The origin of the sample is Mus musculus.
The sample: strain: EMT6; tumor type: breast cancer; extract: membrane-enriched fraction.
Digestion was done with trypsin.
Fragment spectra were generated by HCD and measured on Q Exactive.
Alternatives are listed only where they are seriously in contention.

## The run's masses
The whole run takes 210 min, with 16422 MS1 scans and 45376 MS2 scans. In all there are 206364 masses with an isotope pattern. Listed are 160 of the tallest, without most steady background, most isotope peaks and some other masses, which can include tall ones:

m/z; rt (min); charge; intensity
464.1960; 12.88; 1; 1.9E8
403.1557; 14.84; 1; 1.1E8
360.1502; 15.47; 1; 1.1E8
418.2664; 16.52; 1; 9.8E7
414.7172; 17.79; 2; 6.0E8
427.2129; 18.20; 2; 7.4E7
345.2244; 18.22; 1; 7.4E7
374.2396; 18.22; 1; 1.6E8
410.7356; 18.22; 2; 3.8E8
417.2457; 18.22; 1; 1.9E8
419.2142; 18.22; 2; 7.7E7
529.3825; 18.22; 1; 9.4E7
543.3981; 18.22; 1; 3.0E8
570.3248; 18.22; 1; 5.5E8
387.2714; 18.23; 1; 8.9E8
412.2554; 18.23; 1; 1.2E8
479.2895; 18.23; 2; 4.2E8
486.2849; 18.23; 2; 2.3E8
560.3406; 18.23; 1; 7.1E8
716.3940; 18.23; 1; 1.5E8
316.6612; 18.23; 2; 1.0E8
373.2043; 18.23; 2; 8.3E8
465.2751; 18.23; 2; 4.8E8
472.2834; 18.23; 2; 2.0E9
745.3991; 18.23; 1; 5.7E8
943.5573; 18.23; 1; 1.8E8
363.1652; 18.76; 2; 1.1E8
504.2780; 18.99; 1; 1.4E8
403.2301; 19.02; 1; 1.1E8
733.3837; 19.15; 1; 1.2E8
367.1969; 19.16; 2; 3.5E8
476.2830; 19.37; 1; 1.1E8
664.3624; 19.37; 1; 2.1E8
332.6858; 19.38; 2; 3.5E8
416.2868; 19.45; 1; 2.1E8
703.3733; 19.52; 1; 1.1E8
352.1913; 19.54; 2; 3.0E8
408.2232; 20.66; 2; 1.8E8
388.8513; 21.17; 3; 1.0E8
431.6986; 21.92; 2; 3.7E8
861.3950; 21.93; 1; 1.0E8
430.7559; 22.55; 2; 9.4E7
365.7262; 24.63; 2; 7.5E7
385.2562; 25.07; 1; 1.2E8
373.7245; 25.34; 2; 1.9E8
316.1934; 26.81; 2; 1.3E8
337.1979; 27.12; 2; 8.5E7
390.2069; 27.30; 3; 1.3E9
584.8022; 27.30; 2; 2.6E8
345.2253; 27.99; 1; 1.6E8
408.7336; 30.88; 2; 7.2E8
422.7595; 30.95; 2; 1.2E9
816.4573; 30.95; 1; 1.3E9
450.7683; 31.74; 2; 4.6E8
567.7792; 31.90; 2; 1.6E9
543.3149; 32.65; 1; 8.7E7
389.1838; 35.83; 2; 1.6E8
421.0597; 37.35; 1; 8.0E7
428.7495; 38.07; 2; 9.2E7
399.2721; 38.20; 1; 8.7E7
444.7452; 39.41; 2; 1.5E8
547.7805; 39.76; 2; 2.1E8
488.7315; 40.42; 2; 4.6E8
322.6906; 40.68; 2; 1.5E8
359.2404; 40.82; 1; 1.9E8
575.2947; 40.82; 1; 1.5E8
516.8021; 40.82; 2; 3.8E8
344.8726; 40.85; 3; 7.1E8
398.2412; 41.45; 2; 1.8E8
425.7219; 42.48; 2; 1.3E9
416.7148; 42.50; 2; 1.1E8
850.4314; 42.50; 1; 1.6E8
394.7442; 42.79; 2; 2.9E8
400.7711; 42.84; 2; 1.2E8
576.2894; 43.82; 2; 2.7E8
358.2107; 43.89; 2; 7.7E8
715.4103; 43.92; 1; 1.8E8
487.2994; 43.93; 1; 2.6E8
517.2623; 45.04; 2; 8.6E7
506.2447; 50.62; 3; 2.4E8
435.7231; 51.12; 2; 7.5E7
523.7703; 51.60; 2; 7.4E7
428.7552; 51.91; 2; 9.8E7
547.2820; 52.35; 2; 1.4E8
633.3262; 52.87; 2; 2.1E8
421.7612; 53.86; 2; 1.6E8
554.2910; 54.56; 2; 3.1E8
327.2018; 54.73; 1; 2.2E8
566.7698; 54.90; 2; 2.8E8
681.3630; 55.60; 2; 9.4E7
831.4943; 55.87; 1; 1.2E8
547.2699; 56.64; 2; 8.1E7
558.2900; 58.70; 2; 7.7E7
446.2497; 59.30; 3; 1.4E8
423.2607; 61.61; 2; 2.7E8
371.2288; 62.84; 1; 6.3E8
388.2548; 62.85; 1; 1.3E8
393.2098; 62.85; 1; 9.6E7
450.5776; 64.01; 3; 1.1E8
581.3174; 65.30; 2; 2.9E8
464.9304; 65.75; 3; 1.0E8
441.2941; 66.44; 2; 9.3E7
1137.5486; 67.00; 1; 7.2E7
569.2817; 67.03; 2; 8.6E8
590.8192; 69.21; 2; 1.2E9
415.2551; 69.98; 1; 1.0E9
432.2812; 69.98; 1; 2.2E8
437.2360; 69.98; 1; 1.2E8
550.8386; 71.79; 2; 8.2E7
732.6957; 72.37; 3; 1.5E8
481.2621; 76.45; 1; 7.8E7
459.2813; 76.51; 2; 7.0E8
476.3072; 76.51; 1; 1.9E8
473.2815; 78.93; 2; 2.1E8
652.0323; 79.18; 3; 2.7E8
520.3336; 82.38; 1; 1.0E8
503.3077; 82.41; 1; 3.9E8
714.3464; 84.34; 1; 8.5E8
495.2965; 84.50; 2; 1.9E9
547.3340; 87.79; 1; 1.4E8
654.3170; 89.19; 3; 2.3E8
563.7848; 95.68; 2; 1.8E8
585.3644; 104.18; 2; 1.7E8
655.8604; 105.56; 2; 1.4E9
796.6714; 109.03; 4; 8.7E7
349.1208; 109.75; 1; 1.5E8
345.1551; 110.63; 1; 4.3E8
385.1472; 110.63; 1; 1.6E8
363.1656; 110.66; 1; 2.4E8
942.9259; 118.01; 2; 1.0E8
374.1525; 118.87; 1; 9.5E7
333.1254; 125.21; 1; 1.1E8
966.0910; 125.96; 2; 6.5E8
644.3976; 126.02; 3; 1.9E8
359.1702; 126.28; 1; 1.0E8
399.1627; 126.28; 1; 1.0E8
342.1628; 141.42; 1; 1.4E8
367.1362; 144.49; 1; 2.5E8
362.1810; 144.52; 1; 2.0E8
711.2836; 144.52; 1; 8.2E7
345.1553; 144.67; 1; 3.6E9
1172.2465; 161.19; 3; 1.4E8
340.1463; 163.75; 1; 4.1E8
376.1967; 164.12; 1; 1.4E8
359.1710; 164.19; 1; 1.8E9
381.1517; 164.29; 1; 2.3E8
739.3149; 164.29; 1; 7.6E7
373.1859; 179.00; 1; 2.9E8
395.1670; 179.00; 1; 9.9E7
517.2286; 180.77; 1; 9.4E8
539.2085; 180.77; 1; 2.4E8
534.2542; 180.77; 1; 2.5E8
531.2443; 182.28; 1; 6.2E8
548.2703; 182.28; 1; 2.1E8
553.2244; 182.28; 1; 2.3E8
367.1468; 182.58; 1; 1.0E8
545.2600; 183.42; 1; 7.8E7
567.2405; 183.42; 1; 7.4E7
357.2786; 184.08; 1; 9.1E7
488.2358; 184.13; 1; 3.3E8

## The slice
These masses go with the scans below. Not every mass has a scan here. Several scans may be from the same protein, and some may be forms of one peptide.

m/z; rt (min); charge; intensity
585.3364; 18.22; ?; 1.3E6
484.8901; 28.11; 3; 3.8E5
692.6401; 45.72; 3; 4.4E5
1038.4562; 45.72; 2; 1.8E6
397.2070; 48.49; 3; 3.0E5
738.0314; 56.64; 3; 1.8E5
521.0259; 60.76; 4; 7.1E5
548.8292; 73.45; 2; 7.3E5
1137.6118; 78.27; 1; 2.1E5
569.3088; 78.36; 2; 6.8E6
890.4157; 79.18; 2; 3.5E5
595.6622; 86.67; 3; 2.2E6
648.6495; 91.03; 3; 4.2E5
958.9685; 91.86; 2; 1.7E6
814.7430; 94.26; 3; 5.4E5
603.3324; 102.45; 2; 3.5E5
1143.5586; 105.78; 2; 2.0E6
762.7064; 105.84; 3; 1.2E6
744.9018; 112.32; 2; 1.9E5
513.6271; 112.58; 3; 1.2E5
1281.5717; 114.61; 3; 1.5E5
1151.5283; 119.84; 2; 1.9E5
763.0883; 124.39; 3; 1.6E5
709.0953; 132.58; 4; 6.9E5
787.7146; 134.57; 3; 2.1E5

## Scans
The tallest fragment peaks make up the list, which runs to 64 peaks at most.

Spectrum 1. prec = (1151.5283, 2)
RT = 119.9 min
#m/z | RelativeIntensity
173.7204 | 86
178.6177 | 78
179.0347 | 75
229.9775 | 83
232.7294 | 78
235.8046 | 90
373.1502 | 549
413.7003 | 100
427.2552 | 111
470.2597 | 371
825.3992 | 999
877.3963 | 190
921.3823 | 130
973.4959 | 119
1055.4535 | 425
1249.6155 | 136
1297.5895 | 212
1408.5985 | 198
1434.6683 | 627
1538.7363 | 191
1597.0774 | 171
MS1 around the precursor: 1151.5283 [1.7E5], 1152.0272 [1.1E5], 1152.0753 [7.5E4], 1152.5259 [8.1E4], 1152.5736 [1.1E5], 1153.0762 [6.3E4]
Sequence: AWDIDYLQEIDDPEEPEPK - very likely
Interpreted peaks:
- b3, 373.1502
- y4, 470.2597
- y7, 825.3992
- b7, 877.3963
- y9, 1055.4535
- y11, 1297.5895
- y12-NH3, 1408.5985
- y13, 1538.7363

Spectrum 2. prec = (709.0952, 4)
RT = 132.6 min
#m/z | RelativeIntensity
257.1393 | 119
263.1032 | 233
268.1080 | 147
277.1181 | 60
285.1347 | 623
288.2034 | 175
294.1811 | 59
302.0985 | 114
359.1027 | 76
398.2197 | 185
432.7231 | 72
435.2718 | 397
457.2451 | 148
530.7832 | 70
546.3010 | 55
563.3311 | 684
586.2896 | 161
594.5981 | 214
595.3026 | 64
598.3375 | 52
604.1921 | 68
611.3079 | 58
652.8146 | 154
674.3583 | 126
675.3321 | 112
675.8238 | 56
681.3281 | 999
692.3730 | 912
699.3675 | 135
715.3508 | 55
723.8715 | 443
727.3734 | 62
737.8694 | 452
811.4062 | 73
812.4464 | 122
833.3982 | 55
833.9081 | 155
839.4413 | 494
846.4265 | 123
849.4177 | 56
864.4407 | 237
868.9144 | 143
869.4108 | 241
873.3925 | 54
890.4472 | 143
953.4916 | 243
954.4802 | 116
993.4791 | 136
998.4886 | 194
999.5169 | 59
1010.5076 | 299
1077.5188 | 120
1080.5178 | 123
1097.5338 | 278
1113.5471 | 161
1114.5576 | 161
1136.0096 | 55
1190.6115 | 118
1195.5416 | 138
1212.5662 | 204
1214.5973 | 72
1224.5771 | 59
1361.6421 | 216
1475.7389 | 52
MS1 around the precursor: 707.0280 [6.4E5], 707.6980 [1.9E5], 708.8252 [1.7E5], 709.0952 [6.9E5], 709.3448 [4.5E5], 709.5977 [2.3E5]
Sequence: FHLDLTHPVEDGIFDSGNFEQFLR - near certain
Interpreted peaks:
- a2, 257.1393
- int FD, 263.1032
- int FE, 277.1181
- b2, 285.1347
- y2, 288.2034
- int EDG, 302.0985
- b3, 398.2197
- b7++, 432.7231
- y3, 435.2718
- b9++, 530.7832
- y4-NH3, 546.3010
- y4, 563.3311
- b10++, 595.3026
- int PVEDGI, 611.3079
- b11++, 652.8146
- y5-H2O, 674.3583
- b12++, 681.3281
- y5, 692.3730
- b6, 727.3734
- b13++, 737.8694
- b14++, 811.4062
- y6, 839.4413
- b7-H2O, 846.4265
- b7, 864.4407
- b15++, 868.9144
- b15++ isotope, 869.4108
- y7, 953.4916
- y8-NH3, 993.4791
- y8, 1010.5076
- y9-NH3, 1080.5178
- y9, 1097.5338
- b20++, 1136.0096
- y10-NH3, 1195.5416
- y10, 1212.5662
- b12, 1361.6421

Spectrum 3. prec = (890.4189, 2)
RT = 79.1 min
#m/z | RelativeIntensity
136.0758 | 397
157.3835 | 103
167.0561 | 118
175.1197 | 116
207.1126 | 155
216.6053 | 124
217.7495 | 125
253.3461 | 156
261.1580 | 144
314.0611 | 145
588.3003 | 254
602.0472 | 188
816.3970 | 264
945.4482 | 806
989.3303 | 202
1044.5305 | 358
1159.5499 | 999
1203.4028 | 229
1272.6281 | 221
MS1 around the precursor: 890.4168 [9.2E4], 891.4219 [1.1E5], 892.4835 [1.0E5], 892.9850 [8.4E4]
Sequence: YADGTIDVEEVTENPK - very likely
Interpreted peaks:
- imm(Y), 136.0758
- a2, 207.1126
- y5, 588.3003
- y7, 816.3970
- y8, 945.4482
- y9, 1044.5305
- y10, 1159.5499
- y11, 1272.6281

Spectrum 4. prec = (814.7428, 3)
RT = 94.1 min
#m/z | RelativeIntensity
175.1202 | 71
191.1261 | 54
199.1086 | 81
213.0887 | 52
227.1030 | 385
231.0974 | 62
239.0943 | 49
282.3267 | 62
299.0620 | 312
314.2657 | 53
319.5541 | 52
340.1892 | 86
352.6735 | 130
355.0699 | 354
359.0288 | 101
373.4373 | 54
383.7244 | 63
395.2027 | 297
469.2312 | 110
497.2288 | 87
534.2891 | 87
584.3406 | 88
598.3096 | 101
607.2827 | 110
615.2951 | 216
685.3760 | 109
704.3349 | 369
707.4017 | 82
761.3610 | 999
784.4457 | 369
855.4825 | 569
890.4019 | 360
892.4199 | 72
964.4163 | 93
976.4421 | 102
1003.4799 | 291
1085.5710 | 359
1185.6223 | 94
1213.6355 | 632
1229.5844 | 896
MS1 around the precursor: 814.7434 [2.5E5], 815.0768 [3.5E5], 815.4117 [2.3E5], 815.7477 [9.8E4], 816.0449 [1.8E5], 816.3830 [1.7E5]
Sequence: RWQLTVATEQPELEGPPDGYR - near certain
Interpreted peaks:
- y1, 175.1202
- int PE-CO, 199.1086
- int PD, 213.0887
- int PE, 227.1030
- int TE, 231.0974
- int PEL, 340.1892
- y6++, 352.6735
- b6-H2O++, 383.7244
- y3, 395.2027
- int PELE, 469.2312
- b9-H2O++, 534.2891
- b4, 584.3406
- b10-H2O++, 598.3096
- y5, 607.2827
- y11++, 615.2951
- b5, 685.3760
- y6, 704.3349
- y7, 761.3610
- b6, 784.4457
- b7, 855.4825
- y8, 890.4019
- y9, 1003.4799
- b9, 1085.5710
- b10, 1213.6355
- y11, 1229.5844

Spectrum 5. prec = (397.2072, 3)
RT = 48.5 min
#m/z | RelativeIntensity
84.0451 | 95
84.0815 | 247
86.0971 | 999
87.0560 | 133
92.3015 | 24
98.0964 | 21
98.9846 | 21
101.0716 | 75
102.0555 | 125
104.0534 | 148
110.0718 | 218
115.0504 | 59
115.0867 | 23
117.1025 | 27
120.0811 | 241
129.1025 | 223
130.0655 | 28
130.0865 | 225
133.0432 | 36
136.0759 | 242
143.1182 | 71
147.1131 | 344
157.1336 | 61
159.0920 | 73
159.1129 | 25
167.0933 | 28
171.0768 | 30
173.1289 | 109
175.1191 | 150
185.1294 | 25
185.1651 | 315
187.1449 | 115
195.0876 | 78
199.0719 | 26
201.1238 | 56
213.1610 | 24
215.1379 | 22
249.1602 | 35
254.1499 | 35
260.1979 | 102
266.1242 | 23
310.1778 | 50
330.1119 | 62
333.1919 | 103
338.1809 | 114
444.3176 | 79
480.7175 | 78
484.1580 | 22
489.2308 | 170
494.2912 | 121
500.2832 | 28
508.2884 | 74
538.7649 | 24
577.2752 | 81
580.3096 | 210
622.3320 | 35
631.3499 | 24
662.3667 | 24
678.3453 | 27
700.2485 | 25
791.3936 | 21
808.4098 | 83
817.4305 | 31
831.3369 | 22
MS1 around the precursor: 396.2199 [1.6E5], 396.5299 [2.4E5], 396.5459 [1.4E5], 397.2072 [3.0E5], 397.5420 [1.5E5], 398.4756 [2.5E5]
Sequence: LVC[+57.0215]GEHSFIK - near certain
Interpreted peaks:
- imm(E-H2O), 84.0451
- imm(K-NH3), 84.0815
- imm(L/I), 86.0971
- imm(E), 102.0555
- imm(H), 110.0718
- imm(F), 120.0811
- y1-H2O, 129.1025
- y1-NH3, 130.0865
- imm(C(cam)), 133.0432
- y1, 147.1131
- a2, 185.1651
- b2, 213.1610
- y2, 260.1979
- y8-NH3++, 480.7175
- y8++, 489.2308
- y9++, 538.7649
- y5, 631.3499
- y7, 817.4305

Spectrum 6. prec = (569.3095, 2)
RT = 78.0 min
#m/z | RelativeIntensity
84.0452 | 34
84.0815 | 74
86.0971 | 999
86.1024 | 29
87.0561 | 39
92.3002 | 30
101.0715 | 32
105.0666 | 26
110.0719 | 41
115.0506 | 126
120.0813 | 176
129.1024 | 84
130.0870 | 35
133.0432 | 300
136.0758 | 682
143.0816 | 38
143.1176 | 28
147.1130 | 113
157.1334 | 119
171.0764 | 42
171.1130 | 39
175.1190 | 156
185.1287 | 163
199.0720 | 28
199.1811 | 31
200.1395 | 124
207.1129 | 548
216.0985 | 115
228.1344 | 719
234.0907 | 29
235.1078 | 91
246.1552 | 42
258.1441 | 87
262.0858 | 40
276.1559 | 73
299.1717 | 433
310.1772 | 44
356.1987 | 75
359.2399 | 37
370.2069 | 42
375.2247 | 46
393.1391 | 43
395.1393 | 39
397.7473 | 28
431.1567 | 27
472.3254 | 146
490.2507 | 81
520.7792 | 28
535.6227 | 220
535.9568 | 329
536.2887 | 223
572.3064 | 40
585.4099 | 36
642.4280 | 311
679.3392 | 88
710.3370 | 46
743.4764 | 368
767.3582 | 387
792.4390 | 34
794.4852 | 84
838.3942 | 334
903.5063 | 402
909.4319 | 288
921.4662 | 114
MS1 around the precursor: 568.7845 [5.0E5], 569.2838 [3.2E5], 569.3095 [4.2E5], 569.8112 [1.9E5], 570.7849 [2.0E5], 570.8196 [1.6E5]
Sequence: AYC[+57.0215]TGLLLAR - near certain
Interpreted peaks:
- imm(L/I), 86.0971
- imm(C(cam)), 133.0432
- imm(Y), 136.0758
- y1, 175.1190
- a2, 207.1129
- b2, 235.1078
- y2, 246.1552
- y3, 359.2399
- b3, 395.1393
- y4, 472.3254
- y5, 585.4099
- y6, 642.4280
- y7, 743.4764
- y8, 903.5063

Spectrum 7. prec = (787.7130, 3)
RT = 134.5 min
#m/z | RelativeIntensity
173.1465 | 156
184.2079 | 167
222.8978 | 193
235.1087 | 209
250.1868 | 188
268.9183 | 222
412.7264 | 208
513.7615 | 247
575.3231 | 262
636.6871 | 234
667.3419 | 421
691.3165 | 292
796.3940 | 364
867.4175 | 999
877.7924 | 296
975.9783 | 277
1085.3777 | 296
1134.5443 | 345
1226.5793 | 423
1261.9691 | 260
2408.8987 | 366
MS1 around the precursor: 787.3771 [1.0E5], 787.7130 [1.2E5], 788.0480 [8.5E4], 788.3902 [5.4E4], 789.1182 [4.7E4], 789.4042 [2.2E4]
Sequence: YAVLDEATSALTEEAESELYR as its M+1 isotope - very likely
Interpreted peaks:
- b2, 235.1087
- y5, 667.3419
- b6, 691.3165
- y6, 796.3940
- y7, 867.4175

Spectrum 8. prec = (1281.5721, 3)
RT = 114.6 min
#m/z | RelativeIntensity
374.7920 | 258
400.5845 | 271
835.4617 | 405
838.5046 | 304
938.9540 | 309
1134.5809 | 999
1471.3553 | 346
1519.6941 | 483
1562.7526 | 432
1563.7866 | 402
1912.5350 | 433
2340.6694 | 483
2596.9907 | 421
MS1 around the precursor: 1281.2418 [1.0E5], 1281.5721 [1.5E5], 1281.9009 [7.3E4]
Sequence: SQDC[+57.0215]EALGESEWDLDKTPGC[+57.0215]PTTEPSDTAFLLDR as its M+2 isotope - toss-up
Interpreted peaks:
- y7, 835.4617
- y17++, 938.9540
- y10, 1134.5809
- y14, 1562.7526

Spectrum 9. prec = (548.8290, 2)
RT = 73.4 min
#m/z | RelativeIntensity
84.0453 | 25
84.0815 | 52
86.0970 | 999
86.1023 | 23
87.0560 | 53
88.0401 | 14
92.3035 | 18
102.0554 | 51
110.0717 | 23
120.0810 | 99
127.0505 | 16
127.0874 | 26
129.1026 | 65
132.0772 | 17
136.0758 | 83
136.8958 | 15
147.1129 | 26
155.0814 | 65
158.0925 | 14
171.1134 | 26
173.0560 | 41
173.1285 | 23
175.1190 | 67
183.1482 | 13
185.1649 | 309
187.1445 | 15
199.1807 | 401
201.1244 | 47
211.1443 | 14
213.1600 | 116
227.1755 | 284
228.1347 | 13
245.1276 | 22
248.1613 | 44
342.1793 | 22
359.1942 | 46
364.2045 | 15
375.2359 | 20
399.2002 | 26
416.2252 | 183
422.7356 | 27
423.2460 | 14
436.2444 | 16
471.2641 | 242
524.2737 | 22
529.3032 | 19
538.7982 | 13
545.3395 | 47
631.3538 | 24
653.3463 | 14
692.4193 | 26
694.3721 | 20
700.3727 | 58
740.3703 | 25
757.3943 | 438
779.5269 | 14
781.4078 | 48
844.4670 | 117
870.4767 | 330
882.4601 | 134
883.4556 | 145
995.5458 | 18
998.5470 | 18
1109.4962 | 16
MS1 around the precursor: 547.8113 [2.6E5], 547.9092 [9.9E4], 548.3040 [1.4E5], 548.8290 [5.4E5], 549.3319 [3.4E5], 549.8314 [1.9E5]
Sequence: ILIGGNLPGSR - near certain
Interpreted peaks:
- imm(L/I), 86.0970
- imm(N), 87.0560
- int PG-CO, 127.0874
- int PG, 155.0814
- y1-NH3, 158.0925
- int IG, 171.1134
- y1, 175.1190
- int LP-CO, 183.1482
- a2, 199.1807
- int LP, 211.1443
- b2, 227.1755
- int NL, 228.1347
- y2-NH3, 245.1276
- y7-NH3++, 342.1793
- y4-NH3, 399.2002
- y4, 416.2252
- y5, 529.3032
- y7, 700.3727
- y8-NH3, 740.3703
- y8, 757.3943
- y9, 870.4767

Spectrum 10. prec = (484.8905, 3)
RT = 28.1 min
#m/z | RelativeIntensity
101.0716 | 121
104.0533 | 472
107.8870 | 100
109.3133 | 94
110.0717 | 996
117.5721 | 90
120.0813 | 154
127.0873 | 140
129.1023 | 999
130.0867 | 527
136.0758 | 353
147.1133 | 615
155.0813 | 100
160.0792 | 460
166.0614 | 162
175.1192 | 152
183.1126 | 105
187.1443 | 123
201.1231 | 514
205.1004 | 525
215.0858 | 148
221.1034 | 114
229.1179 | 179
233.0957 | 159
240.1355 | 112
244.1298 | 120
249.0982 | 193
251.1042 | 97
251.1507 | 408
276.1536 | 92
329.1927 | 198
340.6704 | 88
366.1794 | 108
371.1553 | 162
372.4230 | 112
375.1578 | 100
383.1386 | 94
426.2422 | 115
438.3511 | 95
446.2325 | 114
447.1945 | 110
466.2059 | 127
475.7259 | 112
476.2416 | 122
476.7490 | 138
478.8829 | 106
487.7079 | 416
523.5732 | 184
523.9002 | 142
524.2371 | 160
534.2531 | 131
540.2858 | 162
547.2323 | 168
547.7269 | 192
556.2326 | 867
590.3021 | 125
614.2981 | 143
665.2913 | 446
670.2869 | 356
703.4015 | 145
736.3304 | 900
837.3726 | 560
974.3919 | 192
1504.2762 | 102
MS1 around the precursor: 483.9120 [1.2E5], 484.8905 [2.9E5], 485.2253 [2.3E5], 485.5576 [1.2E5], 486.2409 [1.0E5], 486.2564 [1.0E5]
Sequence: IDIHSC[+57.0215]NHEAEK - near certain
Interpreted peaks:
- imm(H), 110.0717
- y1-H2O, 129.1023
- y1-NH3, 130.0867
- y1, 147.1133
- a2, 201.1231
- b2, 229.1179
- b4++, 240.1355
- y2, 276.1536
- int DIH, 366.1794
- y9+++, 371.1553
- y11+++, 447.1945
- y4, 476.2416
- precursor-H2O+++, 478.8829
- y8++, 487.7079
- y9-H2O++, 547.2323
- y9-NH3++, 547.7269
- y9++, 556.2326
- y11++, 670.2869
- y8, 974.3919
Further peaks fit a co-eluting peptide: MTAMDNASK, 2+, precursor 484.72. Ions: b2 233.0957, y5 534.2531, y6 665.2913, y7 736.3304, y8 837.3726

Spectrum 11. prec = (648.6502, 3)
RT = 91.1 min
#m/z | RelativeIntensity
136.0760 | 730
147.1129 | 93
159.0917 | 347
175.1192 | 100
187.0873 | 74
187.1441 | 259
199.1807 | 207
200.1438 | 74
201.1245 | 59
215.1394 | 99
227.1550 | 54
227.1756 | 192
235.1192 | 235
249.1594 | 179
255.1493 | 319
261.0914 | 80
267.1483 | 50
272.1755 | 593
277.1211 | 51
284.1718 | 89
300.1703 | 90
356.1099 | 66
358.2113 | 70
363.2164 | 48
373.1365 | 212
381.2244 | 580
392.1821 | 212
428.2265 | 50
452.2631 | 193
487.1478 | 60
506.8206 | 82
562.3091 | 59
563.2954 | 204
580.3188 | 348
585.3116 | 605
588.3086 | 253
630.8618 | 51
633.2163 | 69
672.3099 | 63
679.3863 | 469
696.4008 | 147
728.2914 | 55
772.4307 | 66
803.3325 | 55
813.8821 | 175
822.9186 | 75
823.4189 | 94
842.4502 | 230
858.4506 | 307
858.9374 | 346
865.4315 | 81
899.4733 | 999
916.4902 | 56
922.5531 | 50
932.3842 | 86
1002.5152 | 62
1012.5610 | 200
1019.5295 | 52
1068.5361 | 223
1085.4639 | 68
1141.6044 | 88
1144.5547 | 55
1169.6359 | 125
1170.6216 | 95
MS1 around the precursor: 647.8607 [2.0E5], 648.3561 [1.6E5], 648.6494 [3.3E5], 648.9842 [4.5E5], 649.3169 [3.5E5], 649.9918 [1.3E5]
Sequence: WIQDEMELGYVQAPHK - near certain
Interpreted peaks:
- imm(Y), 136.0760
- y1, 147.1129
- imm(W), 159.0917
- int PH, 235.1192
- int EM, 261.0914
- y2-NH3, 267.1483
- a2, 272.1755
- y2, 284.1718
- b2, 300.1703
- y3-H2O, 363.2164
- int QDE, 373.1365
- y3, 381.2244
- b3, 428.2265
- y4, 452.2631
- y5-NH3, 563.2954
- y5, 580.3188
- b5, 672.3099
- y6, 679.3863
- b6, 803.3325
- y14-H2O++, 813.8821
- y7, 842.4502
- y8, 899.4733
- b7, 932.3842
- y9, 1012.5610
- b9-NH3, 1085.4639
- y10, 1141.6044

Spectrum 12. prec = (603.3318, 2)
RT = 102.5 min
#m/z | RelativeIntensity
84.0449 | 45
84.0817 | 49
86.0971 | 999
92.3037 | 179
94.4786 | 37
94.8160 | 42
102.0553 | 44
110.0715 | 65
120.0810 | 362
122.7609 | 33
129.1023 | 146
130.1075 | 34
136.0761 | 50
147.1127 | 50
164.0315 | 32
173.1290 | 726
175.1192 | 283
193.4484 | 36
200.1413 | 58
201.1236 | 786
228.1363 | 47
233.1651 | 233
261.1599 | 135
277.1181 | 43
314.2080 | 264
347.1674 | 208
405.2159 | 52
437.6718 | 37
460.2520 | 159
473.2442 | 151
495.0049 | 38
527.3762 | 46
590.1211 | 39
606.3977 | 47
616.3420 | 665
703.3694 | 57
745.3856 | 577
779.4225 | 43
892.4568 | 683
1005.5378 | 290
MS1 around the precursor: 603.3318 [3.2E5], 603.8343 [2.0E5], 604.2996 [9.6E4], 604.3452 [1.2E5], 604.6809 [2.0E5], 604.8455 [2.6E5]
Sequence: SLLFEGVIGDR - near certain
Interpreted peaks:
- imm(E-H2O), 84.0449
- imm(L/I), 86.0971
- imm(E), 102.0553
- imm(F), 120.0810
- a2, 173.1290
- y1, 175.1192
- b2, 201.1236
- int LF-CO, 233.1651
- int LF, 261.1599
- int FE, 277.1181
- b3, 314.2080
- y3, 347.1674
- y4, 460.2520
- y6, 616.3420
- y7, 745.3856
- y8, 892.4568
- y9, 1005.5378

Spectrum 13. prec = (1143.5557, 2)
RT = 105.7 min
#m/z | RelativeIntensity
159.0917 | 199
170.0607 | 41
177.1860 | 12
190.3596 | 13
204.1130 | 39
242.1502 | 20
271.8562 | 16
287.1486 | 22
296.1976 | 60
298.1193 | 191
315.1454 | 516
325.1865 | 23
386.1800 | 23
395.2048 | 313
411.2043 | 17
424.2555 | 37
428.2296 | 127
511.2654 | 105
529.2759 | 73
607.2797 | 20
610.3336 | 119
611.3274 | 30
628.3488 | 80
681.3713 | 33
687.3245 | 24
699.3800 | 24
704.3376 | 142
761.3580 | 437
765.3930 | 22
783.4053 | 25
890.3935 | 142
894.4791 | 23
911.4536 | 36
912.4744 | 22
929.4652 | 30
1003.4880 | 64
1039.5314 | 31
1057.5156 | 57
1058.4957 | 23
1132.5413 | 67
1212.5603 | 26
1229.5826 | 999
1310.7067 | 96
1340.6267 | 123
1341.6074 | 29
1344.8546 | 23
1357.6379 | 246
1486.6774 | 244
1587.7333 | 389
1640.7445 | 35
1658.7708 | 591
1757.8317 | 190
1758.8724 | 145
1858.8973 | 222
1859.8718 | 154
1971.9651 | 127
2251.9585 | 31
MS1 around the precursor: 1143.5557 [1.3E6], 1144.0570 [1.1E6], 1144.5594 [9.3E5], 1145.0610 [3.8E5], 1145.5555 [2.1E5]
Relative to scan 4, the neutral mass is about 156.11 Da lighter. The peaks in common include that scan's y3, y5, y6, y7, y8, y9 and y11. Moved by the same mass: scan 4's b4 to 428.2296 (b3 here), b5 to 529.2759 (b4 here), b6 to 628.3488 (b5 here), b7 to 699.3800 (b6 here), b9 to 929.4652 (b8 here).
Sequence: WQLTVATEQPELEGPPDGYR - near certain
Interpreted peaks:
- imm(W), 159.0917
- int QL, 242.1502
- a2, 287.1486
- b2-NH3, 298.1193
- b2, 315.1454
- y3, 395.2048
- b3-NH3, 411.2043
- b3, 428.2296
- b4-H2O, 511.2654
- b4, 529.2759
- y5, 607.2797
- b5-H2O, 610.3336
- b5-NH3, 611.3274
- b5, 628.3488
- b6-H2O, 681.3713
- b6, 699.3800
- y6, 704.3376
- y7, 761.3580
- b7-NH3, 783.4053
- y8, 890.3935
- b8-H2O, 911.4536
- b8, 929.4652
- y9, 1003.4880
- b9-H2O, 1039.5314
- b9, 1057.5156
- y10, 1132.5413
- y11-NH3, 1212.5603
- y11, 1229.5826
- y12-NH3, 1340.6267
- y12, 1357.6379
- y13, 1486.6774
- y14, 1587.7333
- y15-H2O, 1640.7445
- y15, 1658.7708
- y16, 1757.8317
- b16-H2O, 1758.8724
- y17, 1858.8973
- y18, 1971.9651

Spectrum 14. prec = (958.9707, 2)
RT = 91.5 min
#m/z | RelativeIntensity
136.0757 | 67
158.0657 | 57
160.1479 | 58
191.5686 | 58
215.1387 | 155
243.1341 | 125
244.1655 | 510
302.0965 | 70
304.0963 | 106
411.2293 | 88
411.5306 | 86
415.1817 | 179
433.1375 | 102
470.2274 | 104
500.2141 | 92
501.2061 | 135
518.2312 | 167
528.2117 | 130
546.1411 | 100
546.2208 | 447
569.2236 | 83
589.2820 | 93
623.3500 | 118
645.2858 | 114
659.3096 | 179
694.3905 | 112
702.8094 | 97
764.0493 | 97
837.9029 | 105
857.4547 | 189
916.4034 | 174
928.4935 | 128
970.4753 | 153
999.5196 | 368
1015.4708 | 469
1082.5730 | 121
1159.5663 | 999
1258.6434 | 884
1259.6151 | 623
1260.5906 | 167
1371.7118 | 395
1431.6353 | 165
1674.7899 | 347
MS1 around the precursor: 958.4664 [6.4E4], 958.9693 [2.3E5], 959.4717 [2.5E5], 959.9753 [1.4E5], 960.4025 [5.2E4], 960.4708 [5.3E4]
Sequence: IEGDMIVC[+57.0215]AAYAHELPK - near certain
Interpreted peaks:
- imm(Y), 136.0757
- a2, 215.1387
- b2, 243.1341
- y2, 244.1655
- int EGD, 302.0965
- int GDM, 304.0963
- b4, 415.1817
- int EGDM, 433.1375
- int YAHE, 501.2061
- a5, 518.2312
- b5-H2O, 528.2117
- b5, 546.2208
- y5, 623.3500
- b6, 659.3096
- y6, 694.3905
- y15++, 837.9029
- y7, 857.4547
- y8, 928.4935
- y9, 999.5196
- y10, 1159.5663
- y11, 1258.6434
- y12, 1371.7118
- b13, 1431.6353
- y15, 1674.7899

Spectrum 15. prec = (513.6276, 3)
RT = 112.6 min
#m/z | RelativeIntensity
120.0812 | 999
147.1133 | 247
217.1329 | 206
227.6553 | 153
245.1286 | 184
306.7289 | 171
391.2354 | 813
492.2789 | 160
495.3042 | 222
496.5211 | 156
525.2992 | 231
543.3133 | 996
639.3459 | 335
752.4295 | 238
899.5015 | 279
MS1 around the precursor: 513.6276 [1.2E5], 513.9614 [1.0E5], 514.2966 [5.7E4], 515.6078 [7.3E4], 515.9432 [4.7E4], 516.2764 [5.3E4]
Sequence: KEATLPFLFTPFK - near certain
Interpreted peaks:
- imm(F), 120.0812
- y1, 147.1133
- int PF-CO, 217.1329
- int PF, 245.1286
- y3, 391.2354
- y4, 492.2789
- b5-H2O, 525.2992
- b5, 543.3133
- y5, 639.3459
- y6, 752.4295
- y7, 899.5015

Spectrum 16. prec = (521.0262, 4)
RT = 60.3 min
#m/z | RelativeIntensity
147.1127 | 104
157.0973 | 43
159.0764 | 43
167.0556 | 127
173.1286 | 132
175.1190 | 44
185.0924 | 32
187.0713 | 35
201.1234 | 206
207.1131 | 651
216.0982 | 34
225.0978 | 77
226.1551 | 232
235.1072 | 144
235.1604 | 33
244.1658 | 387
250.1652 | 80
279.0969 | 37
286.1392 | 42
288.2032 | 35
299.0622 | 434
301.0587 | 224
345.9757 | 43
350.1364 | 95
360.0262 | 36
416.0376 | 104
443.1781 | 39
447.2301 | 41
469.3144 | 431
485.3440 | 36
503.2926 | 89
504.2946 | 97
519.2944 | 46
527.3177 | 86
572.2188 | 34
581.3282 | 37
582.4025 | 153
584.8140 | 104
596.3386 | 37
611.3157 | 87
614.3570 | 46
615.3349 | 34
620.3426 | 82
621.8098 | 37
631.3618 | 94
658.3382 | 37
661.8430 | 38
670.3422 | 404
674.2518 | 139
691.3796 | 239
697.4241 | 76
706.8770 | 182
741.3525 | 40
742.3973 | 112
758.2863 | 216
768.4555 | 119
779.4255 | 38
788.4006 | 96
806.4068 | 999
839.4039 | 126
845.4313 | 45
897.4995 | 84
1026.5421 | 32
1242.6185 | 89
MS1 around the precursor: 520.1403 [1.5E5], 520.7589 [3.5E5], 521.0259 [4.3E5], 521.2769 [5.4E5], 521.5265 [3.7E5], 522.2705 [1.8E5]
Sequence: LKN[+0.9840]GLSQPSEEEADIPKPK - very likely
Interpreted peaks:
- y1, 147.1127
- y2-H2O, 226.1551
- y4++, 235.1604
- y2, 244.1658
- int N[+0.9840]GL, 286.1392
- int PSEE, 443.1781
- y12+++, 447.2301
- y4, 469.3144
- b5, 527.3177
- int PSEEE, 572.2188
- y5, 582.4025
- b6-H2O, 596.3386
- b6, 614.3570
- y11++, 621.8098
- y12++, 670.3422
- y6, 697.4241
- b14-H2O++, 741.3525
- b7, 742.3973
- y7, 768.4555
- y8, 897.4995
- y9, 1026.5421
- y11, 1242.6185

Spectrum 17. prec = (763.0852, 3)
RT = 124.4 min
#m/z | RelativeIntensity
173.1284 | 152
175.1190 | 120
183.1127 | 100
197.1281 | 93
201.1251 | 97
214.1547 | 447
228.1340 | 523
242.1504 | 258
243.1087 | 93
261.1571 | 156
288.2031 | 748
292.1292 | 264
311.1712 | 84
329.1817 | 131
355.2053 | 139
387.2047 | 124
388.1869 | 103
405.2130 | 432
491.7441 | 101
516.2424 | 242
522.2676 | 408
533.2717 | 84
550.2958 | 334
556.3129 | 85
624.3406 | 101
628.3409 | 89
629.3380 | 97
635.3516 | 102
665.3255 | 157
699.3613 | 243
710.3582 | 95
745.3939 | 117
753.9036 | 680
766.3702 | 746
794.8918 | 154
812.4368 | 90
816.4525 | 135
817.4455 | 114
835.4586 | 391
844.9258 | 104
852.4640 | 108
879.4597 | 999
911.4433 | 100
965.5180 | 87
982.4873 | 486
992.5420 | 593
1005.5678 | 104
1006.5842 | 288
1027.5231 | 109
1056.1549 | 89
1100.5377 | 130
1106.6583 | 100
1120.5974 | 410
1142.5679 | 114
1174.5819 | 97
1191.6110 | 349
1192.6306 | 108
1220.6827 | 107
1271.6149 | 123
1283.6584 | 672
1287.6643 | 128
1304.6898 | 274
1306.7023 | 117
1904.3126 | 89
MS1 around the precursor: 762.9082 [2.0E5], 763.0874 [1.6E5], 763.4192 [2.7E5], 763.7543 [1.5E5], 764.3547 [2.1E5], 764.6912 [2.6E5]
Sequence: VQTVSINQILNNQSLINFNK - very likely
Interpreted peaks:
- b2, 228.1340
- y2, 261.1571
- b3-H2O, 311.1712
- b3, 329.1817
- y4, 522.2676
- y5, 635.3516
- y7, 835.4586
- b8-H2O, 852.4640
- y10-NH3, 1174.5819
- y10, 1191.6110
- y11-NH3, 1287.6643
- y11, 1304.6898
- b12-H2O, 1306.7023

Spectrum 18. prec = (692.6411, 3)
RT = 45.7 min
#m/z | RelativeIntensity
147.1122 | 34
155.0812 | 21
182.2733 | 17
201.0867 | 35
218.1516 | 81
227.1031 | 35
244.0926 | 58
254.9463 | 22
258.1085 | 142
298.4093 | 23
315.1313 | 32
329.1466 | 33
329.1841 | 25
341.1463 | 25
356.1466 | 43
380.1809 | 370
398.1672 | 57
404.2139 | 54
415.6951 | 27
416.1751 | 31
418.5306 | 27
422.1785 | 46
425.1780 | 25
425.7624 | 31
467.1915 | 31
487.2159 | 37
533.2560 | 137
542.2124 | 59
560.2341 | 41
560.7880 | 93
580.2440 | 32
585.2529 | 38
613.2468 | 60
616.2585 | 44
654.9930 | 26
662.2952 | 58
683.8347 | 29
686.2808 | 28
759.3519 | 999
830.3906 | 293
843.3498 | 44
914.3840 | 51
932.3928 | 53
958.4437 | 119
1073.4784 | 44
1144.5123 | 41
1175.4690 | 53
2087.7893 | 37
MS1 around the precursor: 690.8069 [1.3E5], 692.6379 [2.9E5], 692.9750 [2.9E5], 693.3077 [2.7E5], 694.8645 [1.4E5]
Sequence: AGEASAESTGAADGAAPEEGEAK - near certain
Interpreted peaks:
- y1, 147.1122
- int EA, 201.0867
- y2, 218.1516
- int PE, 227.1031
- int ADG, 244.0926
- b3, 258.1085
- int GAAD, 315.1313
- b4, 329.1466
- y3-H2O, 329.1841
- int PEE, 356.1466
- y7++, 380.1809
- b5-H2O, 398.1672
- y4, 404.2139
- y8++, 415.6951
- b5, 416.1751
- b6, 487.2159
- y5, 533.2560
- int PEEGE, 542.2124
- int PEEGEA, 613.2468
- b7, 616.2585
- y6, 662.2952
- y7, 759.3519
- y8, 830.3906
- b10-H2O, 843.3498
- b11-H2O, 914.3840
- b11, 932.3928
- y10, 958.4437
- y11, 1073.4784
- y12, 1144.5123
- b14, 1175.4690

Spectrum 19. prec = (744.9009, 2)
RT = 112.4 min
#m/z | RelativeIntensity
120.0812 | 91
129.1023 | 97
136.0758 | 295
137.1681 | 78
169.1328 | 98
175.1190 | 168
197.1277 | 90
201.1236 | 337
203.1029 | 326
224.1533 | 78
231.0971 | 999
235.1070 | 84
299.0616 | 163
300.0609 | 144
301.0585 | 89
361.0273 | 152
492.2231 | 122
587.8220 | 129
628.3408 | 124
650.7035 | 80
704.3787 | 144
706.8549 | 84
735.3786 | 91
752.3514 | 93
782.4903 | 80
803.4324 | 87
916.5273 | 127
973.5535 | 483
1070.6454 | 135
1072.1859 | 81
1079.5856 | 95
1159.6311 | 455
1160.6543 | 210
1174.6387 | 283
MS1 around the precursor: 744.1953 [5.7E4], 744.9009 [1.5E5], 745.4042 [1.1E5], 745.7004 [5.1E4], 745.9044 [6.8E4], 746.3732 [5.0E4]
Sequence: TEVWGLVLVSEEK - near certain
Interpreted peaks:
- y1-H2O, 129.1023
- a2, 203.1029
- b2, 231.0971
- y4, 492.2231
- y6, 704.3787
- y8, 916.5273
- y9, 973.5535
- y10, 1159.6311

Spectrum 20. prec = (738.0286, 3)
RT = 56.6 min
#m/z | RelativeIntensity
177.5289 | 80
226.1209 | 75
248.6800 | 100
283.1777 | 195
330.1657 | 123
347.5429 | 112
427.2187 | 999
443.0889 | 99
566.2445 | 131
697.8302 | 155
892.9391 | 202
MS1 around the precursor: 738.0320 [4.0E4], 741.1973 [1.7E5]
Sequence: GSSLPGKPSSPHSGQDPPAPPVD as its M+1 isotope - toss-up
Interpreted peaks:
- int PGK, 283.1777
- y3, 330.1657
- y4, 427.2187
- b19++, 892.9391

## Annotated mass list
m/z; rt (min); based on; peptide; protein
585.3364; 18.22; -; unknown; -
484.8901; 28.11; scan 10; IDIHSC[+57.0215]NHEAEK; Igf1r
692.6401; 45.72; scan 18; AGEASAESTGAADGAAPEEGEAK; Basp1
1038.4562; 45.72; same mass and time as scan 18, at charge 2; AGEASAESTGAADGAAPEEGEAK; Basp1
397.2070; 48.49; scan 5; LVC[+57.0215]GEHSFIK; Ifi204
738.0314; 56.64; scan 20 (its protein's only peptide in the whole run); GSSLPGKPSSPHSGQDPPAPPVD as its M+1 isotope (uncertain); Smim14, if the peptide is right (rests on one peptide)
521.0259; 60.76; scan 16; LKN[+0.9840]GLSQPSEEEADIPKPK; Ddx21
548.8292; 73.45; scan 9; ILIGGNLPGSR; Padi3
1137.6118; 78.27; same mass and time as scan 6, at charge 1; AYC[+57.0215]TGLLLAR; Rpl5
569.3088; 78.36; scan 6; AYC[+57.0215]TGLLLAR; Rpl5
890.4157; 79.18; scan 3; YADGTIDVEEVTENPK; Igf1r
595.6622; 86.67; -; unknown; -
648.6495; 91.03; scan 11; WIQDEMELGYVQAPHK; Padi3
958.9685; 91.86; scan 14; IEGDMIVC[+57.0215]AAYAHELPK; Rpl5
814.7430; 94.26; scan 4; RWQLTVATEQPELEGPPDGYR; Ddx21
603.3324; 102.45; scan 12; SLLFEGVIGDR; Padi3
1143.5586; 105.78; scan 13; WQLTVATEQPELEGPPDGYR; Ddx21
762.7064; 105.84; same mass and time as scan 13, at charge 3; WQLTVATEQPELEGPPDGYR; Ddx21
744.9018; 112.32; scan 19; TEVWGLVLVSEEK; Wdr3
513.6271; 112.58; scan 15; KEATLPFLFTPFK; Pign
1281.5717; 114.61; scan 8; SQDC[+57.0215]EALGESEWDLDKTPGC[+57.0215]PTTEPSDTAFLLDR as its M+2 isotope (uncertain); Abcd4, if the peptide is right
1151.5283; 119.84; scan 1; AWDIDYLQEIDDPEEPEPK; Wdr3
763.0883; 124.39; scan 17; VQTVSINQILNNQSLINFNK; Padi3
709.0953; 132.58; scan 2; FHLDLTHPVEDGIFDSGNFEQFLR; Rpl22l1
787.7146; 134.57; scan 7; YAVLDEATSALTEEAESELYR as its M+1 isotope; Abcd4

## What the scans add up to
- Scans 1 and 19: 2 peptides of WD repeat-containing protein 3 (Wdr3, Q8BHB4). These scans cover residues 192-204 and 217-235 of its 942 residues.
- Scans 3 and 10: 2 peptides of Insulin-like growth factor 1 receptor (Igf1r, Q60751). These scans cover residues 674-689 and 802-813 of its 1373 residues.
- Scans 4, 13 and 16: 3 peptides of Nucleolar RNA helicase 2 (Ddx21, Q9JIK5). These scans cover residues 147-165 and 774-794 of its 851 residues.
- Scans 6 and 14: 2 peptides of Large ribosomal subunit protein uL18 (Rpl5, P47962). These scans cover residues 69-85 and 98-107 of its 297 residues.
- Scans 9, 11, 12 and 17: 4 peptides of Protein-arginine deiminase type-3 (Padi3, Q9Z184). These scans cover residues 347-362, 428-438, 511-521 and 523-542 of its 664 residues.